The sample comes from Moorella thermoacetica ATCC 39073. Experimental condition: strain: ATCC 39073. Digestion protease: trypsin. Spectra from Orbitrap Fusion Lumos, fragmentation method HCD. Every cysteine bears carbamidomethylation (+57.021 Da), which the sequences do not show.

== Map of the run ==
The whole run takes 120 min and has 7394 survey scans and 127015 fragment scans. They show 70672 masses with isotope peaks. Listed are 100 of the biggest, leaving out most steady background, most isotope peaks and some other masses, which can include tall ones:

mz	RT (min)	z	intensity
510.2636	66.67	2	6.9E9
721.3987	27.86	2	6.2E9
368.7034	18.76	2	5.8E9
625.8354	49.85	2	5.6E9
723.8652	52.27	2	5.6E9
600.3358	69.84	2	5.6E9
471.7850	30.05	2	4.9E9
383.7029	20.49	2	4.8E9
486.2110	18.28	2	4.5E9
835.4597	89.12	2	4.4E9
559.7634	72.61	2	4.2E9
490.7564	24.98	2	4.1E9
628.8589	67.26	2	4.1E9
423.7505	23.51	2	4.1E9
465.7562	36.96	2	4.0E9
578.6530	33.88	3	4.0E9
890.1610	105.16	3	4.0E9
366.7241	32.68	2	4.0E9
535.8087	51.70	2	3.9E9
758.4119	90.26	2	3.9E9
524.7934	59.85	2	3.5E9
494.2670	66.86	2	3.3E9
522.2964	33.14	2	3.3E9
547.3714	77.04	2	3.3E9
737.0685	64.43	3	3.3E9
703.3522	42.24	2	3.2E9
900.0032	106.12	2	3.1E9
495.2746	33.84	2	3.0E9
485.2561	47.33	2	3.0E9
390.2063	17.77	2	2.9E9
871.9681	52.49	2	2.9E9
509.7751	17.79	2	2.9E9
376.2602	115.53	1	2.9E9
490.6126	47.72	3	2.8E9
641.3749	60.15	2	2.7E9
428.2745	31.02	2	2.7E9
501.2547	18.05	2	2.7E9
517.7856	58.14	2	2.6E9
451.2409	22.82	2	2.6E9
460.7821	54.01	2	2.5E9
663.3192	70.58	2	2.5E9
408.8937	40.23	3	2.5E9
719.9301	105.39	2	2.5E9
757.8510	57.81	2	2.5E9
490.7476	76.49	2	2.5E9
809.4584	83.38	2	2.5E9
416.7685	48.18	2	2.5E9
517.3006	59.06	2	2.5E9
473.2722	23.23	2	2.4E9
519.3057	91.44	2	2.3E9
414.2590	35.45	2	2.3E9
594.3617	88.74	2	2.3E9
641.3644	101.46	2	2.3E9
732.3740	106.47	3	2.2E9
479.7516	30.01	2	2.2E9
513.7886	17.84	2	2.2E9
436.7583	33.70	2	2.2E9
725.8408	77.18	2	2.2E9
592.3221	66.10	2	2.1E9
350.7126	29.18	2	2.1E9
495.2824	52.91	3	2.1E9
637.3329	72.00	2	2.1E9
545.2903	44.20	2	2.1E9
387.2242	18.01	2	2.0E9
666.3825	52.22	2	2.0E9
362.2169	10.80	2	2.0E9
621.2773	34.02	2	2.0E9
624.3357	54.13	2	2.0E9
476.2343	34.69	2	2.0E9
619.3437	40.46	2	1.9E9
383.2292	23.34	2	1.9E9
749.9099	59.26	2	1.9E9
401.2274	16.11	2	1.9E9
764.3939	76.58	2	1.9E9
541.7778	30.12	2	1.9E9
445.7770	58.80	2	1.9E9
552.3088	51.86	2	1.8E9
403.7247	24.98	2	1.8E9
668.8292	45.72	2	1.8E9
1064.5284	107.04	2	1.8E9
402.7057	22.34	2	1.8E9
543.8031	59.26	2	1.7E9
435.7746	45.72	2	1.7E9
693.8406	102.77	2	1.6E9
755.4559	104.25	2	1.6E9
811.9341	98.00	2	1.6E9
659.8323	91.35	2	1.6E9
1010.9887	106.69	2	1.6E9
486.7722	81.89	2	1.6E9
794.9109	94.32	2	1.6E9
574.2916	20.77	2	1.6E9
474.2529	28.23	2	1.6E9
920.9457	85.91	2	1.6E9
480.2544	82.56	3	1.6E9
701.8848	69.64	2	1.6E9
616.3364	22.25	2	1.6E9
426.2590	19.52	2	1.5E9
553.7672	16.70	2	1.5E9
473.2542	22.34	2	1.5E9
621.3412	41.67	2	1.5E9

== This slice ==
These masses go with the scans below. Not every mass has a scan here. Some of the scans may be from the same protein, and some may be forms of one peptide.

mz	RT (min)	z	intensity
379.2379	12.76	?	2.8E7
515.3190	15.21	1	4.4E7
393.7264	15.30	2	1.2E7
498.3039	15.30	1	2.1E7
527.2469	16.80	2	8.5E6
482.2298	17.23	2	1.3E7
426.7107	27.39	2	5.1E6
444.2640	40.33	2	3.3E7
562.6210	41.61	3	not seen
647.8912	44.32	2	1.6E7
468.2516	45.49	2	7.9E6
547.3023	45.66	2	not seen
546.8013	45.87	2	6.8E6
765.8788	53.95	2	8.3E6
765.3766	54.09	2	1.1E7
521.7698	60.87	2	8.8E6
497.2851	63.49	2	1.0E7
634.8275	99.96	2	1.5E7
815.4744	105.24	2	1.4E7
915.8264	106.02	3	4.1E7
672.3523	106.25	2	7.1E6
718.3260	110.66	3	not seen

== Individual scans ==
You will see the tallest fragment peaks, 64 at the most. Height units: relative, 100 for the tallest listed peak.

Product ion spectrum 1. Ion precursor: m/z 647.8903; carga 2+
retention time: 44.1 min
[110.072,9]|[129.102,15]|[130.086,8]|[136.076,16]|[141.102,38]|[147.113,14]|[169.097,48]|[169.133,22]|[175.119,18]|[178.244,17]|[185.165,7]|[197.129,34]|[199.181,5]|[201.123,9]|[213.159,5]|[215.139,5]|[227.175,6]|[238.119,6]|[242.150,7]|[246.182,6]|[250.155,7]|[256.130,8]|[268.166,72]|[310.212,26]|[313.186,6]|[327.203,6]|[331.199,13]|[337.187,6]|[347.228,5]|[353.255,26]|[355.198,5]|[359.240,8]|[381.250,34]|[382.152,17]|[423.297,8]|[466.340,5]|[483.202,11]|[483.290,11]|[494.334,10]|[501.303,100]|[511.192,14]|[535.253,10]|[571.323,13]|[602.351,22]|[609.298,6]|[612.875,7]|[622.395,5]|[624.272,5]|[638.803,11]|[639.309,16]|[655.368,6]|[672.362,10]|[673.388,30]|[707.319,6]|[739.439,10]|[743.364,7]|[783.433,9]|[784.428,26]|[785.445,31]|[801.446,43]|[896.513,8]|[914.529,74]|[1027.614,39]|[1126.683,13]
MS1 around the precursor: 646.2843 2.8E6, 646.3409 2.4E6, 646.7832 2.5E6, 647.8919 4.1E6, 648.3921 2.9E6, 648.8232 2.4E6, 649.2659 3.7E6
Suggested sequence: APVILQATPGTVK - confident
Source protein: Fructose-bisphosphate aldolase (Moth_0609, Q2RKV0)
Explained peaks:
m/z 147.113: y1
m/z 246.182: y2
m/z 347.228: y3
m/z 501.303: y5
m/z 602.351: y6
m/z 673.388: y7
m/z 801.446: y8
m/z 914.529: y9
m/z 1027.614: y10
m/z 1126.683: y11
m/z 169.097: b2
m/z 268.166: b3
m/z 381.250: b4
m/z 494.334: b5
m/z 622.395: b6
m/z 129.102: y1-H2O
m/z 130.086: y1-NH3
m/z 483.290: y5-H2O
m/z 783.433: y8-H2O
m/z 896.513: y9-H2O
m/z 250.155: b3-H2O
m/z 141.102: a2
m/z 353.255: a4
m/z 466.340: a5
m/z 169.133: internal PV-CO
m/z 185.165: internal VI-CO
m/z 197.129: internal PV
m/z 199.181: internal IL-CO
m/z 201.123: internal TV
m/z 213.159: internal VI
m/z 227.175: internal IL
m/z 238.119: internal TPG-H2O
m/z 242.150: internal LQ
m/z 256.130: internal TPG
m/z 310.212: internal PVI
m/z 313.186: internal LQA
m/z 355.198: internal PGTV
m/z 423.297: internal PVIL

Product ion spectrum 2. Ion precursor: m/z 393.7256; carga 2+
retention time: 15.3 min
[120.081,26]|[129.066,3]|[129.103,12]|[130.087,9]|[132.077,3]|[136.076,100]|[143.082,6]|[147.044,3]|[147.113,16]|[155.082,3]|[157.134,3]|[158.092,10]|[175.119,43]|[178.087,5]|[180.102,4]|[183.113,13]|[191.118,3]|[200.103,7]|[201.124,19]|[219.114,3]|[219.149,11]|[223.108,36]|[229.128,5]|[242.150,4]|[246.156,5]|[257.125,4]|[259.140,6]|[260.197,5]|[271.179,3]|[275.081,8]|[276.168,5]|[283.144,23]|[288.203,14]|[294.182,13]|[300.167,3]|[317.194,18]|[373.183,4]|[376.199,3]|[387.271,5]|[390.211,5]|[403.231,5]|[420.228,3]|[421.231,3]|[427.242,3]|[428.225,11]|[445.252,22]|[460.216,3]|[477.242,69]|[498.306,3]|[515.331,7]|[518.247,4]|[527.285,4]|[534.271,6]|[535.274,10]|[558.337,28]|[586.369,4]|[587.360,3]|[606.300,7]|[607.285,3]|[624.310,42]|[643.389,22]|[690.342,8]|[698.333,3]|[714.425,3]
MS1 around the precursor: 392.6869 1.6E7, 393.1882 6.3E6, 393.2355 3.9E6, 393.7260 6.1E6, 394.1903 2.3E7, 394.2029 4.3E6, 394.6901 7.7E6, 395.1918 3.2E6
Suggested sequence: EVLQAAR - probable
Source protein: Fructose-bisphosphate aldolase (Moth_0609, Q2RKV0)
Explained peaks:
m/z 175.119: y1
m/z 246.156: y2
m/z 317.194: y3
m/z 445.252: y4
m/z 558.337: y5
m/z 158.092: y1-NH3
m/z 229.128: y2-NH3
m/z 300.167: y3-NH3
m/z 427.242: y4-H2O
m/z 428.225: y4-NH3
m/z 201.124: a2

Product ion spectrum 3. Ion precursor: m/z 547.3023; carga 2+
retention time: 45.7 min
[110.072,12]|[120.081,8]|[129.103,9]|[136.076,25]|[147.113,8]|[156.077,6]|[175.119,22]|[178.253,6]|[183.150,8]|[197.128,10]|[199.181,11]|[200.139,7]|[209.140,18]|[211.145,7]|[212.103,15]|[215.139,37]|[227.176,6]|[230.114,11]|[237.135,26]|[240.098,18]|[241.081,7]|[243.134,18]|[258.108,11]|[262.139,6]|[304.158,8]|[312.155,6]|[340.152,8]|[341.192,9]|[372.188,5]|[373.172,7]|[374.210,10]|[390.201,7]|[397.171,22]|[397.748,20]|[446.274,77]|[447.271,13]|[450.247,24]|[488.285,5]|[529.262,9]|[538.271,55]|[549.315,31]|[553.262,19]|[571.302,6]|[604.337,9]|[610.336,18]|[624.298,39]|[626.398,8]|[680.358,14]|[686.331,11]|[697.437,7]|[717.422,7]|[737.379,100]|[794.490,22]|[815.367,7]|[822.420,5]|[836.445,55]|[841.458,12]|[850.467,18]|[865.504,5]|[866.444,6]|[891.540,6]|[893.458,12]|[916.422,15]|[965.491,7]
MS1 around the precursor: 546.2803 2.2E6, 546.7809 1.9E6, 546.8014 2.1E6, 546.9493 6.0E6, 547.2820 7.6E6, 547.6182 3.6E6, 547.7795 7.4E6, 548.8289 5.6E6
Suggested sequence: EIIIAYQDK via the M+1 peak - confident
Source protein: PilT protein-like protein (Moth_0688, Q2RKN1)
Explained peaks:
m/z 147.113: y1
m/z 262.139: y2
m/z 390.201: y3
m/z 553.262: y4
m/z 624.298: y5
m/z 737.379: y6
m/z 850.467: y7
m/z 243.134: b2
m/z 129.103: y1-H2O
m/z 372.188: y3-H2O
m/z 373.172: y3-NH3
m/z 215.139: a2
m/z 136.076: imm(Y)

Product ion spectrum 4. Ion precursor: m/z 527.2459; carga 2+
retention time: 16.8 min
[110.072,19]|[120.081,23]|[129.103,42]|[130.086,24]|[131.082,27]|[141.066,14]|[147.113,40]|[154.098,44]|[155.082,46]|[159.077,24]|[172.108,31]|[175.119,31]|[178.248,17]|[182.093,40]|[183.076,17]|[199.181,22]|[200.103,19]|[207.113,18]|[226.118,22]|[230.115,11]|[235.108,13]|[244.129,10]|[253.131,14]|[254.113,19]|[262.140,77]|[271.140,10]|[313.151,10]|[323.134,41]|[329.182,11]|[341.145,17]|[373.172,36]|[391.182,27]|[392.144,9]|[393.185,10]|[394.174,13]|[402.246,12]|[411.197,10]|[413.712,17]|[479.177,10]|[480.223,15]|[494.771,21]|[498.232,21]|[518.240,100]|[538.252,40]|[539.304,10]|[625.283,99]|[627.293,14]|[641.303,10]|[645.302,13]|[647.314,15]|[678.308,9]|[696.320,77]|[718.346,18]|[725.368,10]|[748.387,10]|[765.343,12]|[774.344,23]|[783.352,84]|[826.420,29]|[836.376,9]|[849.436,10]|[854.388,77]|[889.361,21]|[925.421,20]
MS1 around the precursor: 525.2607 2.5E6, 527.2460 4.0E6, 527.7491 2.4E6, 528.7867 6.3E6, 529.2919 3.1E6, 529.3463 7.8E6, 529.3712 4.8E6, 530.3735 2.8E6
Suggested sequence: QAASASFEDK - confident
Source protein: RNA binding S1 (Moth_0092, Q2RMA8)
Explained peaks:
m/z 147.113: y1
m/z 262.140: y2
m/z 391.182: y3
m/z 538.252: y4
m/z 625.283: y5
m/z 696.320: y6
m/z 783.352: y7
m/z 854.388: y8
m/z 925.421: y9
m/z 200.103: b2
m/z 271.140: b3
m/z 129.103: y1-H2O
m/z 130.086: y1-NH3
m/z 244.129: y2-H2O
m/z 373.172: y3-H2O
m/z 678.308: y6-H2O
m/z 765.343: y7-H2O
m/z 836.376: y8-H2O
m/z 182.093: b2-H2O
m/z 183.076: b2-NH3
m/z 253.131: b3-H2O
m/z 254.113: b3-NH3
m/z 341.145: b4-NH3
m/z 411.197: b5-H2O
m/z 498.232: b6-H2O
m/z 645.302: b7-H2O
m/z 774.344: b8-H2O
m/z 889.361: b9-H2O
m/z 172.108: a2
m/z 518.240: parent-H2O++
m/z 131.082: internal AS-CO
m/z 141.066: internal AS-H2O
m/z 159.077: internal AS
m/z 207.113: internal SF-CO
m/z 230.115: internal AAS
m/z 235.108: internal SF
m/z 392.144: internal FED
m/z 479.177: internal SFED
m/z 120.081: imm(F)

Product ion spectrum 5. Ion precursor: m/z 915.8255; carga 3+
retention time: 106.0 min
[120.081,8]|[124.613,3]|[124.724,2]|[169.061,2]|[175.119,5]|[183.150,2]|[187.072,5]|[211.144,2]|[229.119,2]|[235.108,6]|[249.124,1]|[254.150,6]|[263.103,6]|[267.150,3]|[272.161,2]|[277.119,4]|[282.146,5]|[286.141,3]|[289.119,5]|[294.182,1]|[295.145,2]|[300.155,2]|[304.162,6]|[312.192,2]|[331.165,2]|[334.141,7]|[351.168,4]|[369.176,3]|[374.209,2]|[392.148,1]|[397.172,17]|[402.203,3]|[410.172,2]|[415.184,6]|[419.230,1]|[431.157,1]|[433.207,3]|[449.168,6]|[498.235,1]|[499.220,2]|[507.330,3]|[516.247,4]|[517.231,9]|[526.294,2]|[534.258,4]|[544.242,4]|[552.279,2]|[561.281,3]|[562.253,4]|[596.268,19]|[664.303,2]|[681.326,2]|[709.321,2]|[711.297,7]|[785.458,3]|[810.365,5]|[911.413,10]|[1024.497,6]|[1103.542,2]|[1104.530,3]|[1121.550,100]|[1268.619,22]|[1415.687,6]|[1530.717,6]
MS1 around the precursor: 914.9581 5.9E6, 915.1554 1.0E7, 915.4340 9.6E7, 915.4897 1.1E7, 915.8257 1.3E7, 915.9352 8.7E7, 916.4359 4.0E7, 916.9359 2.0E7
Suggested sequence: unassigned
Seems to contain ions of: EGIDFFPLTVDYEER (2+, m/z 915.43): y1 175.119, b2 187.072, b3 300.155, y2 304.162, b4 415.184, y3 433.207, b5 562.253, y4 596.268, b6 709.321, y5 711.297, y6 810.365, y7 911.413, y8 1024.497, y9 1121.550, y10 1268.619, y11 1415.687, y12 1530.717

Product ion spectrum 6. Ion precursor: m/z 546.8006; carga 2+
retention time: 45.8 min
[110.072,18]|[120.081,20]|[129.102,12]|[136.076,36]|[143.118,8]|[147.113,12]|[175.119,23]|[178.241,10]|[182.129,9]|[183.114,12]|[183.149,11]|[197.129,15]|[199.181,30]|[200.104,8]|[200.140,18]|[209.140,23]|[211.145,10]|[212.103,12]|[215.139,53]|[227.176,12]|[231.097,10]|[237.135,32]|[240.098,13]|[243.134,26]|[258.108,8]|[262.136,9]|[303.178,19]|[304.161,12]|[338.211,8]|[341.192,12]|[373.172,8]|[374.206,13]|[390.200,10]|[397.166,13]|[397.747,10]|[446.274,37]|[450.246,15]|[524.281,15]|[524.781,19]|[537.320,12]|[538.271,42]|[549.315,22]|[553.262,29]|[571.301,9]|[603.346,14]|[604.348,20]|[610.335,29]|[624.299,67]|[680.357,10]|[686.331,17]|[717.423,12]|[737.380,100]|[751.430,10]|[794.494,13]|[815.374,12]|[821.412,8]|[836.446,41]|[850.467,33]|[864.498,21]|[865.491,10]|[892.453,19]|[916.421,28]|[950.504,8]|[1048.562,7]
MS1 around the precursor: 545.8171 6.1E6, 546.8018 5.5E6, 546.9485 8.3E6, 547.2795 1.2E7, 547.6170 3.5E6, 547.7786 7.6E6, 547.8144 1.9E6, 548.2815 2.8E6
Suggested sequence: EIIIAYQDK - confident
Source protein: PilT protein-like protein (Moth_0688, Q2RKN1)
Explained peaks:
m/z 147.113: y1
m/z 390.200: y3
m/z 553.262: y4
m/z 624.299: y5
m/z 737.380: y6
m/z 850.467: y7
m/z 243.134: b2
m/z 129.102: y1-H2O
m/z 373.172: y3-NH3
m/z 338.211: b3-H2O
m/z 215.139: a2
m/z 136.076: imm(Y)
Probably co-isolated: HVPIYITEDMVGHK (3+, m/z 546.95): b2 237.135, y3 341.192, y5 571.301, b5 610.335, y6 686.331, y7 815.374, y8 916.421

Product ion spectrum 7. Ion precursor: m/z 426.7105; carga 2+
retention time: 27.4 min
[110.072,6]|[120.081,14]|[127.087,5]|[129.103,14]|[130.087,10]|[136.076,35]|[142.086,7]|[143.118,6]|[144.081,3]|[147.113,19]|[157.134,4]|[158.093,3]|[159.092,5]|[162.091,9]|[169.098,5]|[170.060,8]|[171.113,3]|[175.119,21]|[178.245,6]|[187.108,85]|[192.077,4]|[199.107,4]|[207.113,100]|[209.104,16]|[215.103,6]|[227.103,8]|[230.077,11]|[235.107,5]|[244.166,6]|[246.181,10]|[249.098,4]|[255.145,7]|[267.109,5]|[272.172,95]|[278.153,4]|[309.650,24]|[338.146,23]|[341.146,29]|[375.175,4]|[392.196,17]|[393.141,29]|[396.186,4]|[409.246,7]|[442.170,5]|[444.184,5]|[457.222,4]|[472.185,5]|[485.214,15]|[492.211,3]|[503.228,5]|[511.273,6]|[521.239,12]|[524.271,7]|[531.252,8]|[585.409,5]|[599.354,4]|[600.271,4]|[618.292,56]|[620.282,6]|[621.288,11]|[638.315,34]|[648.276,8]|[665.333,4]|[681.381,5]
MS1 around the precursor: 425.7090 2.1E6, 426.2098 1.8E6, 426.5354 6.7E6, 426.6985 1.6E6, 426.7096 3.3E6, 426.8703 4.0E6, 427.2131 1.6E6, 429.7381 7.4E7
Suggested sequence: DVNDYVK - confident
Source protein: RNA binding S1 (Moth_0092, Q2RMA8)
Explained peaks:
m/z 147.113: y1
m/z 246.181: y2
m/z 409.246: y3
m/z 524.271: y4
m/z 638.315: y5
m/z 215.103: b2
m/z 129.103: y1-H2O
m/z 130.087: y1-NH3
m/z 621.288: y5-NH3
m/z 187.108: a2
m/z 393.141: internal NDY
m/z 492.211: internal VNDY
m/z 136.076: imm(Y)

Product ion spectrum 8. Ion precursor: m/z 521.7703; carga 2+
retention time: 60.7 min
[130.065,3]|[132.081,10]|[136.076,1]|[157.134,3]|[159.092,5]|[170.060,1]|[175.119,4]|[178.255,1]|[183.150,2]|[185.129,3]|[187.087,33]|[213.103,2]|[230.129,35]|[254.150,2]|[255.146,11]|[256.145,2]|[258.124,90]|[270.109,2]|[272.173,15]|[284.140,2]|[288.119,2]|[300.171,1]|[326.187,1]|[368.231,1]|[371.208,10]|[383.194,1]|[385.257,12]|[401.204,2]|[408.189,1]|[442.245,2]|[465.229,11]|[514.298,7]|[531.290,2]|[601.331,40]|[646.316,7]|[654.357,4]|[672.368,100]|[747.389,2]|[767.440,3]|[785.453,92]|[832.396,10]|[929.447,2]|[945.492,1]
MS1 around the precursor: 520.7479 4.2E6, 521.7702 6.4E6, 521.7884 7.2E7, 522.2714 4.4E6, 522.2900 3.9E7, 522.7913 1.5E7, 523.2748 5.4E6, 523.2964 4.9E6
Suggested sequence: LPWDENIR - probable
Source protein: Fructose-bisphosphate aldolase (Moth_0609, Q2RKV0)
Explained peaks:
m/z 175.119: y1
m/z 531.290: y4
m/z 646.316: y5
m/z 832.396: y6
m/z 929.447: y7
m/z 465.229: y7++
m/z 408.189: y6-NH3++
m/z 183.150: a2
m/z 159.092: imm(W)
Probably co-isolated: AWIASEIPR (2+, m/z 521.79): b2 258.124, y2 272.173, b3 371.208, y3 385.257, b4 442.245, y4 514.298, y5 601.331, y6 672.368, y7 785.453

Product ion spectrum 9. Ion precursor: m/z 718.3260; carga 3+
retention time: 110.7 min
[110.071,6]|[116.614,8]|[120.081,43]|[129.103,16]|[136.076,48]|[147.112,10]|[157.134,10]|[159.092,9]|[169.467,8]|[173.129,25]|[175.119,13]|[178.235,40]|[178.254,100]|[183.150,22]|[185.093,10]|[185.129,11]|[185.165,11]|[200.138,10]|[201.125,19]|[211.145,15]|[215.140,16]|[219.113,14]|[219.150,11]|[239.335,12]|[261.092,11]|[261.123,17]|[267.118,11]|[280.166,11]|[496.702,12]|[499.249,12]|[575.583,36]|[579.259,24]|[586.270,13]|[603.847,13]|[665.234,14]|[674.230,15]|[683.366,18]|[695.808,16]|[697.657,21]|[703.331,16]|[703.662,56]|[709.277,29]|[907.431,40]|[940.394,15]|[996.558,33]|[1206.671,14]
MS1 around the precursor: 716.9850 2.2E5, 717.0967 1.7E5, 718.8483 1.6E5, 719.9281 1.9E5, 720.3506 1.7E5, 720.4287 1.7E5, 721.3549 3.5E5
Suggested sequence: not identified

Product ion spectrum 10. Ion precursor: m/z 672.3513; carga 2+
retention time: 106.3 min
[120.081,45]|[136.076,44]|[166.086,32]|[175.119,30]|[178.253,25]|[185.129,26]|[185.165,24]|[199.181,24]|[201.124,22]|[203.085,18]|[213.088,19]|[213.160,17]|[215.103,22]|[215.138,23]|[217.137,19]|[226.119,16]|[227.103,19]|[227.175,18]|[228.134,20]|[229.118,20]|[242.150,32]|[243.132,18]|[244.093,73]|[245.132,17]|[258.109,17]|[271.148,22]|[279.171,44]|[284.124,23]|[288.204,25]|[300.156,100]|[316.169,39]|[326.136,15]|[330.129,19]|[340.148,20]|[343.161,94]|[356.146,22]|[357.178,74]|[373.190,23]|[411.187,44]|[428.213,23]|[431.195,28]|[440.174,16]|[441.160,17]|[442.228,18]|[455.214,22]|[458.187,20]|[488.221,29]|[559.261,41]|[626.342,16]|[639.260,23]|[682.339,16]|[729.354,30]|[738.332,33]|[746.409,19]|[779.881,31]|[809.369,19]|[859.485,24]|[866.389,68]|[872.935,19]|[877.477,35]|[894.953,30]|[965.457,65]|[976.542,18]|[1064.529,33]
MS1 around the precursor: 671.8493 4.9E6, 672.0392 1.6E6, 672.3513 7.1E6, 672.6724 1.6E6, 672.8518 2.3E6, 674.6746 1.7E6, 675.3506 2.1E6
Suggested sequence: FGYVVDFLDLR - possible
Source protein: Lipoprotein signal peptidase (lspA, Q2RK54), if the peptide is right
Explained peaks:
m/z 175.119: y1
m/z 288.204: y2
m/z 877.477: y7
m/z 976.542: y8
m/z 120.081: imm(F)
m/z 136.076: imm(Y)

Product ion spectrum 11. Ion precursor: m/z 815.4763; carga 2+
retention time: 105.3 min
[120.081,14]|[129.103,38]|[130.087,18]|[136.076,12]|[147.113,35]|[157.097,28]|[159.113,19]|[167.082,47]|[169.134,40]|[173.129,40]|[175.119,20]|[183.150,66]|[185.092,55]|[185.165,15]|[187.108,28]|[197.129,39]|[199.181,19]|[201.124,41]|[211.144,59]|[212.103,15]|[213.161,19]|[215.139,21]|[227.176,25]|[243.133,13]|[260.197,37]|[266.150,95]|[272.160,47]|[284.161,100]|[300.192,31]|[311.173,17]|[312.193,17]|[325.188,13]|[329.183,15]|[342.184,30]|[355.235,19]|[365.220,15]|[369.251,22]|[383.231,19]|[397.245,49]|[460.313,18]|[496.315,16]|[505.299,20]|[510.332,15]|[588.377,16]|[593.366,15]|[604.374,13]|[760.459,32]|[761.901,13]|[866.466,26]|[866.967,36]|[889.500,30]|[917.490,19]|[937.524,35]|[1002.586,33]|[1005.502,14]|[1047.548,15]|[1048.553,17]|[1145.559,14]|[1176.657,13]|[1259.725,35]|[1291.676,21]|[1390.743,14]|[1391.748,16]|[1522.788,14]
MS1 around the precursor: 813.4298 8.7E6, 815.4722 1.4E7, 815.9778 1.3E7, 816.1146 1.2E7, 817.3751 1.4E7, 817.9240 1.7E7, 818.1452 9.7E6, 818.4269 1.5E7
Suggested sequence: SIAVGTVLEGVVSGITK - confident
Source protein: RNA binding S1 (Moth_0092, Q2RMA8)
Explained peaks:
m/z 147.113: y1
m/z 505.299: y5
m/z 604.374: y6
m/z 760.459: y8
m/z 889.500: y9
m/z 1002.586: y10
m/z 1259.725: y13
m/z 201.124: b2
m/z 272.160: b3
m/z 129.103: y1-H2O
m/z 130.087: y1-NH3
m/z 173.129: a2

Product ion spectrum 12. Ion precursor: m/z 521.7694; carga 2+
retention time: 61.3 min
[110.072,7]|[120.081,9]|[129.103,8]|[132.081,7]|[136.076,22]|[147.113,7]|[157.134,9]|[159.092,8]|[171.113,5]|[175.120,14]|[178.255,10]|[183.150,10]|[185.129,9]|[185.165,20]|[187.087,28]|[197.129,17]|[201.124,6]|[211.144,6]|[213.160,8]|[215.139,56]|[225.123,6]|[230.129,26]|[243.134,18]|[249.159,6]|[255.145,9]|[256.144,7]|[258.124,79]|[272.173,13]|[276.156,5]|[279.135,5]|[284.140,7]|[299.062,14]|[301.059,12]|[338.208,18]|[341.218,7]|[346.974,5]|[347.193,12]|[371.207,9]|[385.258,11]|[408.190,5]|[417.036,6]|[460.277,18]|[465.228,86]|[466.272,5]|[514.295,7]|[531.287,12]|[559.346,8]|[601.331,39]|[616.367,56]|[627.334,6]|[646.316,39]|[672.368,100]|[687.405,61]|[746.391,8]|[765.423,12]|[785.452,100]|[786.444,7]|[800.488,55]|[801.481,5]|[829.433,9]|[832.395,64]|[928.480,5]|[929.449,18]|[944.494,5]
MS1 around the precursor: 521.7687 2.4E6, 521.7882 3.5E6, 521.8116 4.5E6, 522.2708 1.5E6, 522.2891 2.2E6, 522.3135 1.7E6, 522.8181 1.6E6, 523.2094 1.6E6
The same precursor as scan 8. Recurring here: scan 8's y1, y4, y5, y6, y7 and y7++.
Suggested sequence: LPWDENIR - confident
Source protein: Fructose-bisphosphate aldolase (Moth_0609, Q2RKV0)
Explained peaks:
m/z 175.120: y1
m/z 531.287: y4
m/z 646.316: y5
m/z 832.395: y6
m/z 929.449: y7
m/z 465.228: y7++
m/z 211.144: b2
m/z 408.190: y6-NH3++
m/z 183.150: a2
m/z 159.092: imm(W)
Probably co-isolated: EILAGVLAEK (2+, m/z 521.81): y1 147.113, b2 243.134, y2 276.156, y3 347.193, y4 460.277, y5 559.346, y6 616.367, y7 687.405, y8 800.488

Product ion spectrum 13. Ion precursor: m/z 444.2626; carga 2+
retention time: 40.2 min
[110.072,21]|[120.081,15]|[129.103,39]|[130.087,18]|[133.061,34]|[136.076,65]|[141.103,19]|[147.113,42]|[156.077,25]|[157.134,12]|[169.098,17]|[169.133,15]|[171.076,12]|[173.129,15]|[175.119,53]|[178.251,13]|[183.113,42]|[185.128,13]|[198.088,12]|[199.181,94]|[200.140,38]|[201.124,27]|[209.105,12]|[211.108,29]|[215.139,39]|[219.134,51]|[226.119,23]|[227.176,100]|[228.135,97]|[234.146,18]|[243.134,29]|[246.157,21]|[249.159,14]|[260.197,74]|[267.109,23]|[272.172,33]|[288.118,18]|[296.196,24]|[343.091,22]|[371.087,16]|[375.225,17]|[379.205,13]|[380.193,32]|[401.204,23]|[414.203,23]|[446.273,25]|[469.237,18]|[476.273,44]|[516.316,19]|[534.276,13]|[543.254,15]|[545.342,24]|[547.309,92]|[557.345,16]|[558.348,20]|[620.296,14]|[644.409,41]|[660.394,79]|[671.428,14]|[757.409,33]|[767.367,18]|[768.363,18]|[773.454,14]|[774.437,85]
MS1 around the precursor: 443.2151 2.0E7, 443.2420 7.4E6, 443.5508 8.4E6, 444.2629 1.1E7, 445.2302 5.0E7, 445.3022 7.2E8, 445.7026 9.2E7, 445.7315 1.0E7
Suggested sequence: INIATDLK - confident
Source protein: Fructose-bisphosphate aldolase (Moth_0609, Q2RKV0)
Explained peaks:
m/z 147.113: y1
m/z 260.197: y2
m/z 375.225: y3
m/z 476.273: y4
m/z 547.309: y5
m/z 660.394: y6
m/z 774.437: y7
m/z 228.135: b2
m/z 129.103: y1-H2O
m/z 130.087: y1-NH3
m/z 757.409: y7-NH3
m/z 379.205: y7-NH3++
m/z 211.108: b2-NH3
m/z 200.140: a2
m/z 288.118: internal ATD
m/z 401.204: internal IATD

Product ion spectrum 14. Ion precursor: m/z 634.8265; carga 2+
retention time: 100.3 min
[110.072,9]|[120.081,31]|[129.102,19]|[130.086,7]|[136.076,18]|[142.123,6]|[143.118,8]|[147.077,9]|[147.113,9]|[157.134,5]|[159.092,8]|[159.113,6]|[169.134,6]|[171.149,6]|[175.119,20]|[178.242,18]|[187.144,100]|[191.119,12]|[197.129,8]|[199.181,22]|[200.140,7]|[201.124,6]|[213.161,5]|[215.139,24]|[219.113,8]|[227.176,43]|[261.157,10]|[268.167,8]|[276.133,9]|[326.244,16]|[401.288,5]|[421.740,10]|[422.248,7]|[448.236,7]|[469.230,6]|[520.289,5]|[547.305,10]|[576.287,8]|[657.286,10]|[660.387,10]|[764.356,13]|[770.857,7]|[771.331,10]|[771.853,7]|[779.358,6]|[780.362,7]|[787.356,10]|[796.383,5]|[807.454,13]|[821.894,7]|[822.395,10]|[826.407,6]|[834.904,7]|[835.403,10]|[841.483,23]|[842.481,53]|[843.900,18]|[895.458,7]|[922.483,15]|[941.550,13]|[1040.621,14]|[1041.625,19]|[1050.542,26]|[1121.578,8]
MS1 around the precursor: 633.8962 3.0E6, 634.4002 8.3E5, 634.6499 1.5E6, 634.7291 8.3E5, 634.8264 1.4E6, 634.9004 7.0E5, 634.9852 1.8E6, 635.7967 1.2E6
Suggested sequence: FAGADFLVAMAR - confident
Source protein: Fructose-bisphosphate aldolase (Moth_0609, Q2RKV0)
Explained peaks:
m/z 175.119: y1
m/z 448.236: y4
m/z 547.305: y5
m/z 660.387: y6
m/z 807.454: y7
m/z 922.483: y8
m/z 1050.542: y10
m/z 1121.578: y11
m/z 219.113: b2
m/z 276.133: b3
m/z 191.119: a2
m/z 120.081: imm(F)

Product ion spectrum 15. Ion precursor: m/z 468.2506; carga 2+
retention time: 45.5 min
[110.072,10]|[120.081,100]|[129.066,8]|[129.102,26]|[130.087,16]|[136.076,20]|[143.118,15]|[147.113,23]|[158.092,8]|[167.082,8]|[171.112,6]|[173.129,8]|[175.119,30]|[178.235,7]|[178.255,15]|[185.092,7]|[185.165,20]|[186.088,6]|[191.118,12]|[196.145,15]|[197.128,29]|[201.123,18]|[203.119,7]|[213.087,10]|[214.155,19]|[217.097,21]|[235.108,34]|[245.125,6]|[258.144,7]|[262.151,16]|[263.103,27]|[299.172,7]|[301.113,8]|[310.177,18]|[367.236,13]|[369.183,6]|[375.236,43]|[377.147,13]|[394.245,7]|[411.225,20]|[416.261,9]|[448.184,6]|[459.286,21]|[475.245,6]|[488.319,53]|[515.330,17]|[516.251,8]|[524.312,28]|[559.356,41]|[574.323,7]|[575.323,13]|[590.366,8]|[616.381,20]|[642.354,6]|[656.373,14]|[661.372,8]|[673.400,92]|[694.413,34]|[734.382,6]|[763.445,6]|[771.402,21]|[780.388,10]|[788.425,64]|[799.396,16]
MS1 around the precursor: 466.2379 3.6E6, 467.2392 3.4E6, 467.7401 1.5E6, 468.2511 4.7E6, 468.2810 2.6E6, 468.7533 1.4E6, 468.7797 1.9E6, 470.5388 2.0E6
Suggested sequence: FDNALLSR - confident
Source protein: Major facilitator superfamily MFS_1 (Moth_1860, Q2RHC9)
Explained peaks:
m/z 175.119: y1
m/z 262.151: y2
m/z 375.236: y3
m/z 488.319: y4
m/z 559.356: y5
m/z 673.400: y6
m/z 788.425: y7
m/z 263.103: b2
m/z 377.147: b3
m/z 448.184: b4
m/z 158.092: y1-NH3
m/z 245.125: y2-NH3
m/z 656.373: y6-NH3
m/z 771.402: y7-NH3
m/z 235.108: a2
m/z 173.129: internal LS-CO
m/z 186.088: internal NA
m/z 201.123: internal LS
m/z 299.172: internal NAL
m/z 301.113: internal DNA
m/z 120.081: imm(F)

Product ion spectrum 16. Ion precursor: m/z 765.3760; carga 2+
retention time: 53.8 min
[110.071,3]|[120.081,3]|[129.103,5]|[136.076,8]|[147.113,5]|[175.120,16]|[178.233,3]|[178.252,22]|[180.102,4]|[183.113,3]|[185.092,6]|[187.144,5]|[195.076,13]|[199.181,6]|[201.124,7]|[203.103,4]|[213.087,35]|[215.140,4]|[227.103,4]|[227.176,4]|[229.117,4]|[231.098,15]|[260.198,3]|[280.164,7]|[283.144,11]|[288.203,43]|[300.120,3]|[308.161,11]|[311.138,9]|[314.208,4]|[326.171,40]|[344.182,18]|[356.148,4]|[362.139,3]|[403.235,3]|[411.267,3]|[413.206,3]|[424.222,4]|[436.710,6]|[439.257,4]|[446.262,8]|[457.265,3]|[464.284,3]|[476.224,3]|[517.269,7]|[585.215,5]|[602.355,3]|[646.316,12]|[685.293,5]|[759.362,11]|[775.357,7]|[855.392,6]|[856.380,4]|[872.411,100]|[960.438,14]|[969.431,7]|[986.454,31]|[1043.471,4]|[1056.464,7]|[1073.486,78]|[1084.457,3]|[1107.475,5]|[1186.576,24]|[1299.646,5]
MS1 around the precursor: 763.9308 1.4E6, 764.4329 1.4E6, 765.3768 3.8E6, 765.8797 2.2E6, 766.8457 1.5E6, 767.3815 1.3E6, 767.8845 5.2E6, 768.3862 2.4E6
Suggested sequence: ETLLSNPEENDLR - confident
Source protein: Fructose-bisphosphate aldolase (Moth_0609, Q2RKV0)
Explained peaks:
m/z 175.120: y1
m/z 288.203: y2
m/z 517.269: y4
m/z 646.316: y5
m/z 775.357: y6
m/z 872.411: y7
m/z 436.710: y7++
m/z 986.454: y8
m/z 1073.486: y9
m/z 1186.576: y10
m/z 1299.646: y11
m/z 231.098: b2
m/z 344.182: b3
m/z 457.265: b4
m/z 855.392: y7-NH3
m/z 969.431: y8-NH3
m/z 1056.464: y9-NH3
m/z 213.087: b2-H2O
m/z 326.171: b3-H2O
m/z 439.257: b4-H2O
m/z 203.103: a2
m/z 183.113: internal LS-H2O
m/z 187.144: internal TL-CO
m/z 199.181: internal LL-CO
m/z 201.124: internal LS
m/z 215.140: internal TL
m/z 227.103: internal PE
m/z 227.176: internal LL
m/z 229.117: internal DL
m/z 314.208: internal LLS
m/z 356.148: internal PEE
m/z 585.215: internal PEEND
Probably co-isolated: YFLM(+15.99)GGSPTDNNAK (2+, m/z 765.85): y1 147.113, b2 311.138, b3 424.222, y7 759.362, y10 960.438, y11 1107.475

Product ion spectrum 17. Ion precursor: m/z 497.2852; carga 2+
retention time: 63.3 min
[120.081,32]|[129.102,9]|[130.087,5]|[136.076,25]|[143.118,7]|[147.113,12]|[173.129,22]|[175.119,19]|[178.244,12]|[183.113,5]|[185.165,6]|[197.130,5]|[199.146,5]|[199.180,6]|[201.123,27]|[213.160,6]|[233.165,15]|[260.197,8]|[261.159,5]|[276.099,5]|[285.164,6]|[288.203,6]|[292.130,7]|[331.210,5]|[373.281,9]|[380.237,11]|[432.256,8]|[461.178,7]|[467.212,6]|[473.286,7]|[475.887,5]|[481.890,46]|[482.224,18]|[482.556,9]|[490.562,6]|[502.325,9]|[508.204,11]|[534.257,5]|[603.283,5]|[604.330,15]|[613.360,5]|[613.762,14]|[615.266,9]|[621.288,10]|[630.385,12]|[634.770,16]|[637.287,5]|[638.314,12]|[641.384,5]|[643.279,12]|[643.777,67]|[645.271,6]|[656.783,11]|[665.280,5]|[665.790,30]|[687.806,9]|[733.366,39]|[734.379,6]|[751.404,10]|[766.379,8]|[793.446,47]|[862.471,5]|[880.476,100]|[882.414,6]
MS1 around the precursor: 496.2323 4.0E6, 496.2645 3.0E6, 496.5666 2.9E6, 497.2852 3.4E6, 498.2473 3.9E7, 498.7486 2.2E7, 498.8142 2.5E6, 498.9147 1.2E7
Suggested sequence: ISYQELLK - confident
Source protein: Major facilitator superfamily MFS_1 (Moth_1860, Q2RHC9)
Explained peaks:
m/z 147.113: y1
m/z 260.197: y2
m/z 373.281: y3
m/z 502.325: y4
m/z 630.385: y5
m/z 793.446: y6
m/z 880.476: y7
m/z 201.123: b2
m/z 621.288: b5
m/z 734.379: b6
m/z 129.102: y1-H2O
m/z 130.087: y1-NH3
m/z 613.360: y5-NH3
m/z 862.471: y7-H2O
m/z 183.113: b2-H2O
m/z 603.283: b5-H2O
m/z 173.129: a2
m/z 508.204: internal SYQE
m/z 534.257: internal YQEL
m/z 136.076: imm(Y)

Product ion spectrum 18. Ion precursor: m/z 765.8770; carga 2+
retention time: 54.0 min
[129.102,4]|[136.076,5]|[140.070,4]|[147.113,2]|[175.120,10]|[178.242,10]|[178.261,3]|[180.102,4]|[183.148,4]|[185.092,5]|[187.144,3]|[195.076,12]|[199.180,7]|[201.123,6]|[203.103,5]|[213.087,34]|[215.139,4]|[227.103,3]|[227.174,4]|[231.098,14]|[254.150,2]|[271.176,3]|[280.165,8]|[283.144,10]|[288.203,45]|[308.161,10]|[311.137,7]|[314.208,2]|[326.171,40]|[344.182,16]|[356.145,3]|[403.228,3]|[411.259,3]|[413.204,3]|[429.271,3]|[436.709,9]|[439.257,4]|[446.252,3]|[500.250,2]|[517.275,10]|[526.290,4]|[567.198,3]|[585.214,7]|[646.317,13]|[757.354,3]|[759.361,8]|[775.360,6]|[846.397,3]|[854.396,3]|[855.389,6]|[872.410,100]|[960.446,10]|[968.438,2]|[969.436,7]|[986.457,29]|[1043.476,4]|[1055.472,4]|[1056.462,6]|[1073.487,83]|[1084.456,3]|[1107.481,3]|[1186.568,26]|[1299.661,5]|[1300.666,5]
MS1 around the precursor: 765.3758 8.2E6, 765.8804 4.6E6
Suggested sequence: ETLLSNPEENDLR via the M+1 peak - confident
Source protein: Fructose-bisphosphate aldolase (Moth_0609, Q2RKV0)
Explained peaks:
m/z 175.120: y1
m/z 288.203: y2
m/z 403.228: y3
m/z 517.275: y4
m/z 646.317: y5
m/z 775.360: y6
m/z 872.410: y7
m/z 436.709: y7++
m/z 986.457: y8
m/z 1073.487: y9
m/z 1186.568: y10
m/z 1299.661: y11
m/z 231.098: b2
m/z 344.182: b3
m/z 271.176: y2-NH3
m/z 500.250: y4-NH3
m/z 757.354: y6-H2O
m/z 854.396: y7-H2O
m/z 855.389: y7-NH3
m/z 968.438: y8-H2O
m/z 969.436: y8-NH3
m/z 1055.472: y9-H2O
m/z 1056.462: y9-NH3
m/z 213.087: b2-H2O
m/z 326.171: b3-H2O
m/z 439.257: b4-H2O
m/z 526.290: b5-H2O
m/z 203.103: a2
m/z 187.144: internal TL-CO
m/z 199.180: internal LL-CO
m/z 201.123: internal LS
m/z 215.139: internal TL
m/z 227.103: internal PE
m/z 227.174: internal LL
m/z 314.208: internal LLS
m/z 356.145: internal PEE
m/z 585.214: internal PEEND
m/z 1300.666: y11 isotope

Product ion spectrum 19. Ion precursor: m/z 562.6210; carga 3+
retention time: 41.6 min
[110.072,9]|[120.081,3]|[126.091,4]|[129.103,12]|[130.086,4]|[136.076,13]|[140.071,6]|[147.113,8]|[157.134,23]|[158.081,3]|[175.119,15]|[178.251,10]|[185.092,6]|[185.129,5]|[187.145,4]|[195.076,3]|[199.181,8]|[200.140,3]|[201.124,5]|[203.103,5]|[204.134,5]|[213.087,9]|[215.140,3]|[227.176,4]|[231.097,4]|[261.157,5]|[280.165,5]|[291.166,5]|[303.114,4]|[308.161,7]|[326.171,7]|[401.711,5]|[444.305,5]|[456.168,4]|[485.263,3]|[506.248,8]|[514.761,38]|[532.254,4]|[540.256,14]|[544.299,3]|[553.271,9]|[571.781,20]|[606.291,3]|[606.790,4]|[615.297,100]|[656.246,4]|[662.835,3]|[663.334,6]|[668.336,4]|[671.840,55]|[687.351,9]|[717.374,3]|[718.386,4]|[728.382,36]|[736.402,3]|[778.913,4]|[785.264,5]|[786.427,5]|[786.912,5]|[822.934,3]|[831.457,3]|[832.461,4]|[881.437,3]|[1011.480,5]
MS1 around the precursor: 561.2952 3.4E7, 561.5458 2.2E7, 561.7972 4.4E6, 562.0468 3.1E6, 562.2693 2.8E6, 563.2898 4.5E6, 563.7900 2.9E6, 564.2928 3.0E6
Against scan 16, this peptide measures about 156.10 Da heavier. Recurring here: that scan's b2 and y1. Moved by the same mass, divided by the ion's charge: scan 16's y2 to 444.305 (y3 here), y7++ to 514.761 (y8++ here).
Suggested sequence: ETLLSNPEENDLRR - confident
Source protein: Fructose-bisphosphate aldolase (Moth_0609, Q2RKV0)
Explained peaks:
m/z 175.119: y1
m/z 444.305: y3
m/z 401.711: y6++
m/z 514.761: y8++
m/z 571.781: y9++
m/z 615.297: y10++
m/z 671.840: y11++
m/z 728.382: y12++
m/z 778.913: y13++
m/z 231.097: b2
m/z 544.299: b5
m/z 1011.480: y8-NH3
m/z 506.248: y8-NH3++
m/z 606.291: y10-H2O++
m/z 606.790: y10-NH3++
m/z 662.835: y11-H2O++
m/z 213.087: b2-H2O
m/z 326.171: b3-H2O
m/z 203.103: a2
m/z 187.145: internal TL-CO
m/z 199.181: internal LL-CO
m/z 201.124: internal LS
m/z 215.140: internal TL
m/z 227.176: internal LL

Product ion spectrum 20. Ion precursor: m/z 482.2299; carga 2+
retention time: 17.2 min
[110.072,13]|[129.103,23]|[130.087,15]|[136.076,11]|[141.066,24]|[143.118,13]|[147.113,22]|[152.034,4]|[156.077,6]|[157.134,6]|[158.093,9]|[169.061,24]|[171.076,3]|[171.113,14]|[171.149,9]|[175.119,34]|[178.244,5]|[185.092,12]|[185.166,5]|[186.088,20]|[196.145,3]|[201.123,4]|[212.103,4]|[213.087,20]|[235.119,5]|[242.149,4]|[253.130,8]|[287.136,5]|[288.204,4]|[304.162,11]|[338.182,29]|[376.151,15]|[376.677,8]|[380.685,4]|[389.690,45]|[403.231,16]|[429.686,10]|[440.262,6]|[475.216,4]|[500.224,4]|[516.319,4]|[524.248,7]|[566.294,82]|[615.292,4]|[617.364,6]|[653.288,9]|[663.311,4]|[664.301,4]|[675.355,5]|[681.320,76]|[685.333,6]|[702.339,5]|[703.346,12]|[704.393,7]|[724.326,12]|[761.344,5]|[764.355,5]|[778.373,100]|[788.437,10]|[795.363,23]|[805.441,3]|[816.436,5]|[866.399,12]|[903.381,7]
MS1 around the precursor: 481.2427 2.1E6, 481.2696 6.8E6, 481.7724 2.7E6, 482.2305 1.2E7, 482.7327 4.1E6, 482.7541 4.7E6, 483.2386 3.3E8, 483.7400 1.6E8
Suggested sequence: ANPDYVER - confident
Source protein: RNA binding S1 (Moth_0092, Q2RMA8)
Explained peaks:
m/z 175.119: y1
m/z 304.162: y2
m/z 403.231: y3
m/z 566.294: y4
m/z 681.320: y5
m/z 778.373: y6
m/z 389.690: y6++
m/z 186.088: b2
m/z 287.136: y2-NH3
m/z 663.311: y5-H2O
m/z 664.301: y5-NH3
m/z 761.344: y6-NH3
m/z 380.685: y6-H2O++
m/z 169.061: b2-NH3
m/z 158.093: a2
m/z 185.092: internal PD-CO
m/z 212.103: internal NP
m/z 213.087: internal PD
m/z 376.151: internal PDY
m/z 475.216: internal PDYV
m/z 136.076: imm(Y)

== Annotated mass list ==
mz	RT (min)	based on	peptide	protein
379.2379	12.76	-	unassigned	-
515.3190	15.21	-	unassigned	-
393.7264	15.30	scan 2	EVLQAAR	Fructose-bisphosphate aldolase (Q2RKV0)
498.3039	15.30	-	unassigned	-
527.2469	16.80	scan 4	QAASASFEDK	RNA binding S1 (Q2RMA8)
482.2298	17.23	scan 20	ANPDYVER	RNA binding S1 (Q2RMA8)
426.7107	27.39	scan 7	DVNDYVK	RNA binding S1 (Q2RMA8)
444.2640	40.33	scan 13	INIATDLK	Fructose-bisphosphate aldolase (Q2RKV0)
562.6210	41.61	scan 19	ETLLSNPEENDLRR	Fructose-bisphosphate aldolase (Q2RKV0)
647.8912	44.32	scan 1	APVILQATPGTVK	Fructose-bisphosphate aldolase (Q2RKV0)
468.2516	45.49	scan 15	FDNALLSR	Major facilitator superfamily MFS_1 (Q2RHC9)
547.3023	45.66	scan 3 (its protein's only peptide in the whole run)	EIIIAYQDK via the M+1 peak	PilT protein-like protein (Q2RKN1) (rests on one peptide)
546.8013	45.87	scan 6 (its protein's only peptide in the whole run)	EIIIAYQDK	PilT protein-like protein (Q2RKN1) (rests on one peptide)
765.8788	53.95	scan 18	ETLLSNPEENDLR via the M+1 peak	Fructose-bisphosphate aldolase (Q2RKV0)
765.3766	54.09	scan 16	ETLLSNPEENDLR	Fructose-bisphosphate aldolase (Q2RKV0)
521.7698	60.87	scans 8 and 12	LPWDENIR	Fructose-bisphosphate aldolase (Q2RKV0)
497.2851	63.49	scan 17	ISYQELLK	Major facilitator superfamily MFS_1 (Q2RHC9)
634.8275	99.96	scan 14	FAGADFLVAMAR	Fructose-bisphosphate aldolase (Q2RKV0)
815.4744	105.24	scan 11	SIAVGTVLEGVVSGITK	RNA binding S1 (Q2RMA8)
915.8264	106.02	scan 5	unassigned	-
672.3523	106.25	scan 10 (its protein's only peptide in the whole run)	FGYVVDFLDLR (only a guess)	lspA, if the peptide is right (rests on one peptide)
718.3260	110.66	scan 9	unassigned	-

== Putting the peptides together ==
- Scans 1, 2, 8, 12, 13, 14, 16, 18 and 19: 7 peptides of Fructose-bisphosphate aldolase (Moth_0609, Q2RKV0). These scans cover residues 8-14, 43-67, 108-115, 229-236 and 245-258 of its 284 residues.
- Scans 4, 7, 11 and 20: 4 peptides of RNA binding S1 (Moth_0092, Q2RMA8). These scans cover residues 2-18, 45-51, 76-83 and 91-100 of its 130 residues.
- Scans 15 and 17: 2 peptides of Major facilitator superfamily MFS_1 (Moth_1860, Q2RHC9). These scans cover residues 198-205 and 396-403 of its 403 residues.